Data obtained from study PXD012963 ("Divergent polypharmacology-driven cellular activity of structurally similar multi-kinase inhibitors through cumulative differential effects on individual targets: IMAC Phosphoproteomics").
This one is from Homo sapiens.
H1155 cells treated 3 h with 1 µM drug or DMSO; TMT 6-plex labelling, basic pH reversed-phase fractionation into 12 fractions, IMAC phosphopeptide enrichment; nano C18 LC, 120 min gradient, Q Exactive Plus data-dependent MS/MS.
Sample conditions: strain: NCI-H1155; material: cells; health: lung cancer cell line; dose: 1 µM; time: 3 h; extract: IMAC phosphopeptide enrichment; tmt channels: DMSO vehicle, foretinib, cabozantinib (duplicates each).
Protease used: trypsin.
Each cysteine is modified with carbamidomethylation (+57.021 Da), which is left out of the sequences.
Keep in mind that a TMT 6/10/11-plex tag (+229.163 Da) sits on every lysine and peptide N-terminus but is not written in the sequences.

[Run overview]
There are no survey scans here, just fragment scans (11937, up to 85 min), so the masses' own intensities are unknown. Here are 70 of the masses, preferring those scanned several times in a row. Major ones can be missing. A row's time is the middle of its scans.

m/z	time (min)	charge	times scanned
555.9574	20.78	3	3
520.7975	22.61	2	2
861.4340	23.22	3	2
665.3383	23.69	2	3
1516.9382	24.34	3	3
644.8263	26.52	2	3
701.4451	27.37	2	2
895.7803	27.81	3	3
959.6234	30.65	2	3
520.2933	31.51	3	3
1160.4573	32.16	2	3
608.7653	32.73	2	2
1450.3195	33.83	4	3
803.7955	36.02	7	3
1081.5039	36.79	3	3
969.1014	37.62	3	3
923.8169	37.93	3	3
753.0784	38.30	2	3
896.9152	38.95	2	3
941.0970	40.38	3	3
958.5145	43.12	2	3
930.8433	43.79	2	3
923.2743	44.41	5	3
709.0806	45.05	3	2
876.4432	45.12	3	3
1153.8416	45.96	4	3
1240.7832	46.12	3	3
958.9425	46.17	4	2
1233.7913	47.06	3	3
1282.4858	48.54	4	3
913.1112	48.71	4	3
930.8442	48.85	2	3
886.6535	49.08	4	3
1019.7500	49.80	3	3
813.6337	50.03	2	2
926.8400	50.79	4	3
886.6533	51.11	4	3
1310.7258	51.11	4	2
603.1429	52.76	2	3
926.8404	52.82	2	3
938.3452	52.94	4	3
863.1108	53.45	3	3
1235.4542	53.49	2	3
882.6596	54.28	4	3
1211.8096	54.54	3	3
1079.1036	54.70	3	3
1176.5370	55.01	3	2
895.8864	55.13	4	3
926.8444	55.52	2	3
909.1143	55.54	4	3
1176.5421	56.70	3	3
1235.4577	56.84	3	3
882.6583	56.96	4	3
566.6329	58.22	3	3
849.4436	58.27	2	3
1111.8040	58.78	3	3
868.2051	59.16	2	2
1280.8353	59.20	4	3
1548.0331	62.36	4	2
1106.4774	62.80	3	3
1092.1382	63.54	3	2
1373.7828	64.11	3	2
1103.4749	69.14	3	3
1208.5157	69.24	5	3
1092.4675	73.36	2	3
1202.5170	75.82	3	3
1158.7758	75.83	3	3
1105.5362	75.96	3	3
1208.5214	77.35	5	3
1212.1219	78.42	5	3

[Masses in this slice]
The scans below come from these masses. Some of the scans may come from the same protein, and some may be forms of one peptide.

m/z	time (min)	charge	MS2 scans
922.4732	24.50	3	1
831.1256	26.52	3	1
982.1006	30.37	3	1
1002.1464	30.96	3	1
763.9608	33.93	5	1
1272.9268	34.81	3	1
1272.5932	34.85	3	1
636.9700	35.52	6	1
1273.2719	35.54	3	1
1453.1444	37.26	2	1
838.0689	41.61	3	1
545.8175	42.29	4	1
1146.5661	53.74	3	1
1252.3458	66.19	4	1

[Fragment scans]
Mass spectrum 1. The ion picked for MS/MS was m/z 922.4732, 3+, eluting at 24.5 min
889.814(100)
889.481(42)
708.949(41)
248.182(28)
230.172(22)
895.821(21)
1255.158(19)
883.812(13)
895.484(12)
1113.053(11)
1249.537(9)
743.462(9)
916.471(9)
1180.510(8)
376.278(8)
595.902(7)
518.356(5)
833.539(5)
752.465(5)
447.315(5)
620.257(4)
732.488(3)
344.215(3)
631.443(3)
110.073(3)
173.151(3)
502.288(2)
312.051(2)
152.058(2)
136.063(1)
Leading candidate: NGTSSTCQDS(+79.97)PEKTTLAAK picked at isotope +2
Estimated probability: 90%
Close rivals: -
Protein: Fanconi anemia group J protein (BRIP1, Q9BX63)
Interpreted peaks:
m/z 708.95: y9 2+
m/z 230.17: cleaved tag
m/z 1249.54: b10-H3PO4
m/z 743.46: y10-H3PO4 2+
m/z 1180.51: b9
m/z 376.28: y1
m/z 595.90: y7 2+
m/z 518.36: y3
m/z 833.54: y6
m/z 447.32: y2
m/z 732.49: y5
m/z 344.22: b1
m/z 631.44: y4
m/z 502.29: b3

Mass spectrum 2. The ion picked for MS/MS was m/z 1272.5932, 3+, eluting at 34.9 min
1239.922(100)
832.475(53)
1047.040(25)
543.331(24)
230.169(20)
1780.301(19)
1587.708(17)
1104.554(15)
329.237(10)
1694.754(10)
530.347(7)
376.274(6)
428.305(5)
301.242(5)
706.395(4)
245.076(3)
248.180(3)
Leading candidate: VVDYS(+79.97)QFQESDDADEDYGRDSGPPTKK
Estimated probability: 40%
Close rivals: VVDYSQFQES(+79.97)DDADEDYGRDSGPPTKK (prob. 20%)
Protein: Nuclear ubiquitous casein and cyclin-dependent kinase substrate 1 (NUCKS1, Q9H1E3), if the peptide is right
Interpreted peaks, assuming the first:
m/z 832.48: y11 2+
m/z 543.33: b3
m/z 230.17: cleaved tag
m/z 329.24: b1
m/z 1694.75: y25 2+
m/z 376.27: y1
m/z 428.31: b2
m/z 301.24: a1
m/z 706.40: b4
m/z 245.08: int DE

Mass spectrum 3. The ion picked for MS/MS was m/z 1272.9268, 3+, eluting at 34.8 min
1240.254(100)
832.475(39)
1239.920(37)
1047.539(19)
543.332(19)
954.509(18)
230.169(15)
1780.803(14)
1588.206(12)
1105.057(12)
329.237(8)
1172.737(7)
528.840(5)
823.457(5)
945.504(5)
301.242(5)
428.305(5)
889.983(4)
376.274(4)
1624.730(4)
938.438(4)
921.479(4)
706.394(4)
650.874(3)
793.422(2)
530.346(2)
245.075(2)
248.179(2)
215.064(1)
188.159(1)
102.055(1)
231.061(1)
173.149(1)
Leading candidate: VVDYSQFQES(+79.97)DDADEDYGRDSGPPTKK picked at isotope +1
Estimated probability: 95%
Close rivals: -
Protein: Nuclear ubiquitous casein and cyclin-dependent kinase substrate 1 (NUCKS1, Q9H1E3)
Interpreted peaks:
m/z 832.48: y11 2+
m/z 1047.54: y15 2+
m/z 543.33: b3
m/z 954.51: y13 2+
m/z 230.17: cleaved tag
m/z 1105.06: y16 2+
m/z 329.24: b1
m/z 1172.74: y7
m/z 945.50: y13-H2O 2+
m/z 301.24: a1
m/z 428.31: b2
m/z 889.98: y12 2+
m/z 376.27: y1
m/z 1624.73: b12-H3PO4
m/z 921.48: b6
m/z 706.39: b4
m/z 793.42: b5
m/z 245.08: int DE
m/z 102.06: imm. E
m/z 231.06: int DD

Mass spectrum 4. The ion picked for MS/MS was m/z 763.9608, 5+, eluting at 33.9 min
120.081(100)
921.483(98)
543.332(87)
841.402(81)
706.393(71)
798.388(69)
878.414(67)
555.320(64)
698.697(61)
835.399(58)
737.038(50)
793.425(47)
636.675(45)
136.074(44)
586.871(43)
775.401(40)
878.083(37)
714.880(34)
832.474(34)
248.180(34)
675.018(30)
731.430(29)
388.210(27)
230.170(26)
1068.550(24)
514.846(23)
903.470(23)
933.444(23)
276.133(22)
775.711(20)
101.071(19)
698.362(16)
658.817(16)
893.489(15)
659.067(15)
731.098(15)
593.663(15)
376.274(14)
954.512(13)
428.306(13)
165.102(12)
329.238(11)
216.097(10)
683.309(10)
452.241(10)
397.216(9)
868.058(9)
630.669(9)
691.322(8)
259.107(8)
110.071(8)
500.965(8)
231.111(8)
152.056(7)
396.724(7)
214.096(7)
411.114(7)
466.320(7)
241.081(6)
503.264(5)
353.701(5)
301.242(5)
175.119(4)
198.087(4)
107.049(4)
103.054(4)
Leading candidate: VVDYSQFQES(+79.97)DDADEDYGRDSGPPTKK
Estimated probability: 99%
Close rivals: -
Protein: Nuclear ubiquitous casein and cyclin-dependent kinase substrate 1 (NUCKS1, Q9H1E3)
Interpreted peaks:
m/z 120.08: imm. F
m/z 921.48: b6
m/z 543.33: b3
m/z 706.39: b4
m/z 555.32: y11 3+
m/z 698.70: y15 3+
m/z 737.04: y16 3+
m/z 793.43: b5
m/z 636.68: y13 3+
m/z 136.07: imm. Y
m/z 586.87: y7 2+
m/z 832.47: y11 2+
m/z 675.02: y14 3+
m/z 230.17: cleaved tag
m/z 1068.55: b7
m/z 514.85: y5 2+
m/z 903.47: b6-H2O
m/z 276.13: int QF
m/z 101.07: imm. Q
m/z 893.49: a6
m/z 593.66: y12 3+
m/z 376.27: y1
m/z 954.51: y13 2+
m/z 428.31: b2
m/z 329.24: b1
m/z 216.10: int SQ
m/z 500.97: y10 3+
m/z 466.32: y4 2+
m/z 301.24: a1
m/z 198.09: int SQ-H2O

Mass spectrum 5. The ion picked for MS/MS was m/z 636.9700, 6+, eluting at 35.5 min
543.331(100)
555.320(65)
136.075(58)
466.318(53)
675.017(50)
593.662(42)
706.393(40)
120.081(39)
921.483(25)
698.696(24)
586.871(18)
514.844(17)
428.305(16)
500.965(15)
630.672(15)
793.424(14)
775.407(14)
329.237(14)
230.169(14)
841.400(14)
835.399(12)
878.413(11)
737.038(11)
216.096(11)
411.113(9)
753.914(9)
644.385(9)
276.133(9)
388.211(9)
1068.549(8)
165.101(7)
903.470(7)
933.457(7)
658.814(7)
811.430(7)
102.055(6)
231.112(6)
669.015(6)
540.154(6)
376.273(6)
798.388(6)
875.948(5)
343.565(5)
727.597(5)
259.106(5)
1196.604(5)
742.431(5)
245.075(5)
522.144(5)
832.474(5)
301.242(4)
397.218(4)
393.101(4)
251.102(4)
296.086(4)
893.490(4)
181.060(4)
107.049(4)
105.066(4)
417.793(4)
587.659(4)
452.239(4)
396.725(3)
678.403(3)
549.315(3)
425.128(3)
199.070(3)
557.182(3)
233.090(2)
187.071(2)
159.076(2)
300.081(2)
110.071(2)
Leading candidate: VVDYSQFQES(+79.97)DDADEDYGRDSGPPTKK picked at isotope +1
Estimated probability: 95%
Close rivals: -
Protein: Nuclear ubiquitous casein and cyclin-dependent kinase substrate 1 (NUCKS1, Q9H1E3)
Interpreted peaks:
m/z 543.33: b3
m/z 555.32: y11 3+
m/z 136.08: imm. Y
m/z 466.32: y4 2+
m/z 675.02: y14 3+
m/z 593.66: y12 3+
m/z 706.39: b4
m/z 120.08: imm. F
m/z 921.48: b6
m/z 698.70: y15 3+
m/z 586.87: y7 2+
m/z 514.84: y5 2+
m/z 428.31: b2
m/z 500.97: y10 3+
m/z 793.42: b5
m/z 775.41: b5-H2O
m/z 329.24: b1
m/z 230.17: cleaved tag
m/z 737.04: y16 3+
m/z 216.10: int SQ
m/z 644.39: y8 2+
m/z 276.13: int QF
m/z 1068.55: b7
m/z 903.47: b6-H2O
m/z 102.06: imm. E
m/z 376.27: y1
m/z 343.57: y5 3+
m/z 1196.60: b8
m/z 742.43: y10-NH3 2+
m/z 245.08: int DE
m/z 832.47: y11 2+
m/z 301.24: a1
m/z 251.10: int YS
m/z 893.49: a6
m/z 417.79: y3 2+
m/z 678.40: a4
m/z 233.09: int YS-H2O
m/z 187.07: int DA
m/z 159.08: int DA-CO

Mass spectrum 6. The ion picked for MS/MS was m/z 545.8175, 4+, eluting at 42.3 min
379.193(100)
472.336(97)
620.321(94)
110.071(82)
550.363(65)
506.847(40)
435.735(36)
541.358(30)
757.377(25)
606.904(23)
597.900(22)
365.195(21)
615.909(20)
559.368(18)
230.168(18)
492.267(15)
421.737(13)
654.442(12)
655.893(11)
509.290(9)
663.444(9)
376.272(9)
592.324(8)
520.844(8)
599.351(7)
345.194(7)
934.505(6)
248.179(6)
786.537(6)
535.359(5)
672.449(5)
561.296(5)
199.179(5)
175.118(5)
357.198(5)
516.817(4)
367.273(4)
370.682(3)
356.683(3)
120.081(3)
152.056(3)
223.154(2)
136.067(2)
Leading candidate: DFQHLISS(+79.97)PLKK
Estimated probability: 95%
Close rivals: -
Protein: Transcription termination factor 1 (TTF1, Q15361)
Interpreted peaks:
m/z 379.19: b4 2+
m/z 472.34: y4 2+
m/z 620.32: b3
m/z 110.07: imm. H
m/z 550.36: y6-H3PO4 2+
m/z 506.85: y5-H3PO4 2+
m/z 435.74: b5 2+
m/z 757.38: b4
m/z 606.90: y7-H3PO4 2+
m/z 230.17: cleaved tag
m/z 492.27: b2
m/z 655.89: y7 2+
m/z 663.44: y8-H3PO4 2+
m/z 376.27: y1
m/z 592.32: a3
m/z 599.35: y6 2+
m/z 345.19: b1
m/z 370.68: b4-NH3 2+
m/z 120.08: imm. F

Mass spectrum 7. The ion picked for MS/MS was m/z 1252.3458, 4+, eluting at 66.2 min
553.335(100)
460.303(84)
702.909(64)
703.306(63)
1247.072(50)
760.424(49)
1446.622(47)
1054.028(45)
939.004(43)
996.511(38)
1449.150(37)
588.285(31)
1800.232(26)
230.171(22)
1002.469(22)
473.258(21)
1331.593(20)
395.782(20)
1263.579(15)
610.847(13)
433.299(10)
Leading candidate: QDDDWIVDDDGIGYVEDGREIFDDDLEDDALDADEKGK picked at isotope +3
Estimated probability: 90%
Close rivals: -
Protein: DNA polymerase alpha catalytic subunit (POLA1, P09884)
Interpreted peaks:
m/z 553.34: y6 2+
m/z 460.30: y4 2+
m/z 702.91: y9 2+
m/z 703.31: b4
m/z 1247.07: precursor-H2O 4+
m/z 760.42: y10 2+
m/z 1446.62: b10
m/z 1054.03: y15 2+
m/z 939.00: y13 2+
m/z 996.51: y14 2+
m/z 1449.15: b23 2+
m/z 588.29: b3
m/z 230.17: cleaved tag
m/z 1002.47: b6
m/z 473.26: b2
m/z 1331.59: b9
m/z 395.78: y3 2+
m/z 610.85: y7 2+
m/z 433.30: y2

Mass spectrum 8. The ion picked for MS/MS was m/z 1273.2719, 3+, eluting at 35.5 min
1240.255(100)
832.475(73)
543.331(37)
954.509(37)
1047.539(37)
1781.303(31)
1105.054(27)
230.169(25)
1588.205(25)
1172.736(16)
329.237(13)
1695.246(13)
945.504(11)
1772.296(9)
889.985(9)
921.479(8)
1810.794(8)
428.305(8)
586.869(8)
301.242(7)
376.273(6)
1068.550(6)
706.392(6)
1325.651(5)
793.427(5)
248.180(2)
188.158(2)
Leading candidate: VVDYSQFQES(+79.97)DDADEDYGRDSGPPTKK picked at isotope +2
Estimated probability: 99%
Close rivals: -
Protein: Nuclear ubiquitous casein and cyclin-dependent kinase substrate 1 (NUCKS1, Q9H1E3)
Interpreted peaks:
m/z 832.48: y11 2+
m/z 543.33: b3
m/z 954.51: y13 2+
m/z 1047.54: y15 2+
m/z 1105.05: y16 2+
m/z 230.17: cleaved tag
m/z 1172.74: y7
m/z 329.24: b1
m/z 945.50: y13-H2O 2+
m/z 889.99: y12 2+
m/z 921.48: b6
m/z 1810.79: b14-H3PO4
m/z 428.31: b2
m/z 586.87: y7 2+
m/z 301.24: a1
m/z 376.27: y1
m/z 1068.55: b7
m/z 706.39: b4
m/z 1325.65: b9
m/z 793.43: b5

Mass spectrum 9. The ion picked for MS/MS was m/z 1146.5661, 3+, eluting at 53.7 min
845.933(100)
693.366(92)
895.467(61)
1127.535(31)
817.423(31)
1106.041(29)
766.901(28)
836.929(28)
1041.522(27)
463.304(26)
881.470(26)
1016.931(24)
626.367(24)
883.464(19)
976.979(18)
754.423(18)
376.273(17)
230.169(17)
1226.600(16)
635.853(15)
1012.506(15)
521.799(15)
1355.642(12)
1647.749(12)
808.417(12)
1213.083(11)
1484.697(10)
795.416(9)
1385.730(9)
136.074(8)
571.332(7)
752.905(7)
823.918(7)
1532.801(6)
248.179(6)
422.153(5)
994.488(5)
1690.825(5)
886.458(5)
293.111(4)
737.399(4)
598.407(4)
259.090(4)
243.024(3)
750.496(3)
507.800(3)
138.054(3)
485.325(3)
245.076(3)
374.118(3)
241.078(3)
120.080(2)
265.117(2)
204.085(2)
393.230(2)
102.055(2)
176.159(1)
Leading candidate: YKYEVEDFTGVYEEVDEEQYSK picked at isotope +1
Estimated probability: 99%
Close rivals: -
Protein: DNA polymerase alpha catalytic subunit (POLA1, P09884)
Interpreted peaks:
m/z 845.93: b10 2+
m/z 693.37: b7 2+
m/z 895.47: b11 2+
m/z 1127.54: y7
m/z 817.42: b9 2+
m/z 1106.04: b14 2+
m/z 766.90: b8 2+
m/z 836.93: b10-H2O 2+
m/z 1041.52: b13 2+
m/z 463.30: y2
m/z 626.37: y3
m/z 883.46: y5
m/z 754.42: y4
m/z 376.27: y1
m/z 230.17: cleaved tag
m/z 1226.60: y8
m/z 635.85: b6 2+
m/z 1012.51: y6
m/z 521.80: b4 2+
m/z 1355.64: y9
m/z 1647.75: y11
m/z 808.42: b9-H2O 2+
m/z 1213.08: b16 2+
m/z 1484.70: y10
m/z 1385.73: b7
m/z 136.07: imm. Y
m/z 571.33: b5 2+
m/z 1532.80: b8
m/z 422.15: int YEE
m/z 994.49: y6-H2O
m/z 886.46: b11-H2O 2+
m/z 293.11: int YE
m/z 737.40: y4-NH3
m/z 259.09: int EE
m/z 245.08: int ED
m/z 374.12: int DEE
m/z 241.08: int EE-H2O
m/z 120.08: imm. F
m/z 265.12: int YE-CO
m/z 393.23: b1
m/z 102.06: imm. E

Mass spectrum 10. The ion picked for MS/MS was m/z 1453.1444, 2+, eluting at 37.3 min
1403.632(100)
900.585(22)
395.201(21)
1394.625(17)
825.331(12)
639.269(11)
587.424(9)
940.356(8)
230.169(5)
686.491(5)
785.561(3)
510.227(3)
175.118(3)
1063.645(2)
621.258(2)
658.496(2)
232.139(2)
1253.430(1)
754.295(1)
Leading candidate: KVVDYSQFQES(+79.97)DDADEDYGR picked at isotope +1
Estimated probability: 50%
Close rivals: KVVDYS(+79.97)QFQESDDADEDYGR picked at isotope +1 (prob. 30%); KVVDYS(+79.97)QFQ(+0.98)ESDDADEDYGR (prob. 5%); KVVDYS(+79.97)Q(+0.98)FQESDDADEDYGR (prob. 5%)
Protein: Nuclear ubiquitous casein and cyclin-dependent kinase substrate 1 (NUCKS1, Q9H1E3)
Interpreted peaks, assuming the first:
m/z 900.59: b4
m/z 395.20: y3
m/z 825.33: y7
m/z 639.27: y5
m/z 587.42: b1
m/z 940.36: y8
m/z 230.17: cleaved tag
m/z 686.49: b2
m/z 785.56: b3
m/z 510.23: y4
m/z 175.12: y1
m/z 1063.65: b5
m/z 621.26: y5-H2O
m/z 658.50: a2
m/z 232.14: y2
m/z 754.30: y6

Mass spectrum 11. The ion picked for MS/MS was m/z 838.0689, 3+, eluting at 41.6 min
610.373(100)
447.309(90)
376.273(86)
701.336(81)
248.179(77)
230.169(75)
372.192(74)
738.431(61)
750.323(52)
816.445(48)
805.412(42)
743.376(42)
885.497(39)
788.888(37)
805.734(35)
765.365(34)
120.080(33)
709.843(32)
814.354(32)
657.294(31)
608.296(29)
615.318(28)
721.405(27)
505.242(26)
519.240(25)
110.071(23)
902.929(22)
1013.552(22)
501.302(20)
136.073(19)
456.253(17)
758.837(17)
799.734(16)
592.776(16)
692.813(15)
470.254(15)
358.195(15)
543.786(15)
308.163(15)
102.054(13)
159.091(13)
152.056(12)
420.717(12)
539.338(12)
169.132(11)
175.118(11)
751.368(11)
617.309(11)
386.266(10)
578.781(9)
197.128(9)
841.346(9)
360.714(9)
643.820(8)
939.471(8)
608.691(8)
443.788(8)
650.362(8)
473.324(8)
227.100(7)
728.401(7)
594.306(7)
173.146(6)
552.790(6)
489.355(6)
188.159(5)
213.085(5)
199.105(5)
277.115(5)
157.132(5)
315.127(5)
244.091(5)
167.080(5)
Leading candidate: RCS(+79.97)QPVFEADQFQYAK
Estimated probability: 99%
Close rivals: -
Protein: T-cell activation Rho GTPase-activating protein (TAGAP, Q8N103)
Interpreted peaks:
m/z 610.37: y3
m/z 447.31: y2
m/z 376.27: y1
m/z 701.34: b10-H3PO4 2+
m/z 230.17: cleaved tag
m/z 372.19: b4-H3PO4 2+
m/z 738.43: y4
m/z 750.32: b10 2+
m/z 805.41: precursor-H3PO4 3+
m/z 743.38: b4-H3PO4
m/z 885.50: y5
m/z 765.37: b11-H3PO4 2+
m/z 120.08: imm. F
m/z 814.35: b11 2+
m/z 657.29: b8 2+
m/z 615.32: b3-H3PO4
m/z 721.41: y4-NH3
m/z 519.24: b6 2+
m/z 902.93: b13-H3PO4 2+
m/z 1013.55: y6
m/z 136.07: imm. Y
m/z 592.78: b7 2+
m/z 692.81: b9 2+
m/z 470.25: b6-H3PO4 2+
m/z 543.79: b7-H3PO4 2+
m/z 308.16: b3-H3PO4 2+
m/z 102.05: imm. E
m/z 420.72: b5-H3PO4 2+
m/z 169.13: int PV-CO
m/z 386.27: b1
m/z 197.13: int PV
m/z 841.35: b4
m/z 643.82: b9-H3PO4 2+
m/z 277.12: int FE
m/z 315.13: int ADQ
m/z 244.09: int DQ

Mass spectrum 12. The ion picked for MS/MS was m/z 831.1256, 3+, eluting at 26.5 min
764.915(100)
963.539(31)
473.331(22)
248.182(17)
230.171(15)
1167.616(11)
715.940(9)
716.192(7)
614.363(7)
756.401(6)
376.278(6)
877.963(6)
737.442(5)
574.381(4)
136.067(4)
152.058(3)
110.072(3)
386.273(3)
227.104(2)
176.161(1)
Leading candidate: RPKEEEWDPEYTPK
Estimated probability: 99%
Close rivals: -
Protein: Bcl-2-associated transcription factor 1 (BCLAF1, Q9NYF8)
Interpreted peaks:
m/z 764.92: b8 2+
m/z 963.54: y6
m/z 473.33: y2
m/z 230.17: cleaved tag
m/z 614.36: b6 2+
m/z 756.40: b8-NH3 2+
m/z 376.28: y1
m/z 877.96: b10 2+
m/z 737.44: y4
m/z 574.38: y3
m/z 386.27: b1
m/z 227.10: int PE

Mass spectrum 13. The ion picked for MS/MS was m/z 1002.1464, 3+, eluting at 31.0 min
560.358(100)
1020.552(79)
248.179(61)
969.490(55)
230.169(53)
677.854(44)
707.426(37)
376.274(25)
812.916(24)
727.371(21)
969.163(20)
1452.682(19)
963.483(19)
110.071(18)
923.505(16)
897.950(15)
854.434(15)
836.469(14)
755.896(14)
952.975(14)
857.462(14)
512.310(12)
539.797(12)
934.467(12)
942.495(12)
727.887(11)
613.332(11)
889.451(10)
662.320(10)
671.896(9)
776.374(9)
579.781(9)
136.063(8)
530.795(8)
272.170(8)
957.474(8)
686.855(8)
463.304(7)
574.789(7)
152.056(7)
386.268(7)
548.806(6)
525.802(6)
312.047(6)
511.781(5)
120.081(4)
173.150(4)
Leading candidate: RGS(+79.97)AVATSHFEVGNTCPSEFPSK picked at isotope +1
Estimated probability: 55%
Close rivals: RGS(+79.97)AVATSHFEVGN(+0.98)TCPSEFPSK (prob. 25%); RGSAVATS(+79.97)HFEVGNTCPSEFPSK picked at isotope +1 (prob. 10%); RGSAVAT(+79.97)SHFEVGNTCPSEFPSK picked at isotope +1 (prob. 5%)
Protein: PHD finger protein 3 (PHF3, Q92576)
Interpreted peaks, assuming the first:
m/z 560.36: y3
m/z 1020.55: y7
m/z 969.49: precursor-H3PO4 3+ isotope
m/z 230.17: cleaved tag
m/z 677.85: b11-H3PO4 2+
m/z 707.43: y4
m/z 376.27: y1
m/z 812.92: b14-H3PO4 2+
m/z 969.16: precursor-H3PO4 3+
m/z 1452.68: b11
m/z 110.07: imm. H
m/z 923.51: y6
m/z 836.47: y5
m/z 755.90: b13-H3PO4 2+
m/z 512.31: b3-H3PO4
m/z 539.80: b9-H3PO4 2+
m/z 934.47: b7-H2O
m/z 613.33: b10-H3PO4 2+
m/z 662.32: b10 2+
m/z 776.37: b12 2+
m/z 579.78: b9-H2O 2+
m/z 272.17: y3-NH3 2+
m/z 463.30: y2
m/z 386.27: b1
m/z 120.08: imm. F

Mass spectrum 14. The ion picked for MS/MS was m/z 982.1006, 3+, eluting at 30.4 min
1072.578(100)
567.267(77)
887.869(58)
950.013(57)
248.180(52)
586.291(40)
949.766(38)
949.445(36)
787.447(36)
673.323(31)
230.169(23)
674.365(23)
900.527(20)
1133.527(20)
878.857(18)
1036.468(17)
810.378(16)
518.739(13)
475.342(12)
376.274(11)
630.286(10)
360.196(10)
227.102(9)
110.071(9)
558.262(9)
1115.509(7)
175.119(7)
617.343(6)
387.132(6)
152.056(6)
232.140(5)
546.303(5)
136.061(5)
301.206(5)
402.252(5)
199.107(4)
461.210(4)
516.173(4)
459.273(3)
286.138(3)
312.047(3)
Leading candidate: ATGSAGLLGDPECEGS(+79.97)PPEHSPEQGR
Estimated probability: 99%
Close rivals: -
Protein: Brefeldin A-inhibited guanine nucleotide-exchange protein 3 (ARFGEF3, Q5TH69)
Interpreted peaks:
m/z 1072.58: b10
m/z 567.27: y10 2+
m/z 887.87: y16-H3PO4 2+
m/z 586.29: y5
m/z 949.45: precursor-H3PO4 3+
m/z 787.45: b7
m/z 673.32: y6
m/z 230.17: cleaved tag
m/z 674.37: b6
m/z 900.53: b8
m/z 1133.53: y10
m/z 1036.47: y9
m/z 810.38: y7
m/z 518.74: y9 2+
m/z 630.29: y12-H3PO4 2+
m/z 360.20: y3
m/z 227.10: int PE
m/z 110.07: imm. H
m/z 558.26: y10-H2O 2+
m/z 1115.51: y10-H2O
m/z 175.12: y1
m/z 617.34: b5
m/z 387.13: int PEC
m/z 232.14: y2
m/z 546.30: b4
m/z 301.21: b1
m/z 402.25: b2
m/z 199.11: int PE-CO
m/z 461.21: y8-H2O 2+
m/z 516.17: int PECE
m/z 459.27: b3
m/z 286.14: int LGD

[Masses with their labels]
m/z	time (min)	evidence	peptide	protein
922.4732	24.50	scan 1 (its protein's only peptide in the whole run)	NGTSSTCQDS(+79.97)PEKTTLAAK picked at isotope +2	BRIP1 (rests on one peptide)
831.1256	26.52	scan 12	RPKEEEWDPEYTPK	BCLAF1
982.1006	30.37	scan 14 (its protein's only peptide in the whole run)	ATGSAGLLGDPECEGS(+79.97)PPEHSPEQGR	ARFGEF3 (rests on one peptide)
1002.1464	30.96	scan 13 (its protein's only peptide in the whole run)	RGS(+79.97)AVATSHFEVGNTCPSEFPSK picked at isotope +1 (modification uncertain)	PHF3 (rests on one peptide)
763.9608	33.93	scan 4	VVDYSQFQES(+79.97)DDADEDYGRDSGPPTKK	NUCKS1
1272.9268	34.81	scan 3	VVDYSQFQES(+79.97)DDADEDYGRDSGPPTKK picked at isotope +1	NUCKS1
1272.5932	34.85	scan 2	VVDYS(+79.97)QFQESDDADEDYGRDSGPPTKK (only a guess)	NUCKS1, if the peptide is right
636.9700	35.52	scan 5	VVDYSQFQES(+79.97)DDADEDYGRDSGPPTKK picked at isotope +1	NUCKS1
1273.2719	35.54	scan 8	VVDYSQFQES(+79.97)DDADEDYGRDSGPPTKK picked at isotope +2	NUCKS1
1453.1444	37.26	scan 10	KVVDYSQFQES(+79.97)DDADEDYGR picked at isotope +1 (modification uncertain)	NUCKS1
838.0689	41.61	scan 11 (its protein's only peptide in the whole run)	RCS(+79.97)QPVFEADQFQYAK	TAGAP (rests on one peptide)
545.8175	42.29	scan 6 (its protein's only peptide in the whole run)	DFQHLISS(+79.97)PLKK	TTF1 (rests on one peptide)
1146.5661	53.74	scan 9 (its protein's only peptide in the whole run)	YKYEVEDFTGVYEEVDEEQYSK picked at isotope +1	POLA1 (rests on one peptide)
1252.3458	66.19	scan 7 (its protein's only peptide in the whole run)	QDDDWIVDDDGIGYVEDGREIFDDDLEDDALDADEKGK picked at isotope +3	POLA1 (rests on one peptide)

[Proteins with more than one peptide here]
- Scans 3, 4, 5, 8 and 10: 2 peptides of Nuclear ubiquitous casein and cyclin-dependent kinase substrate 1 (NUCKS1, Q9H1E3). These scans cover residues 9-36 of its 243 residues. Scan 2 may belong here too.
- Scans 7 and 9: 2 peptides of DNA polymerase alpha catalytic subunit (POLA1, P09884). These scans cover residues 47-68 and 74-111 of its 1462 residues.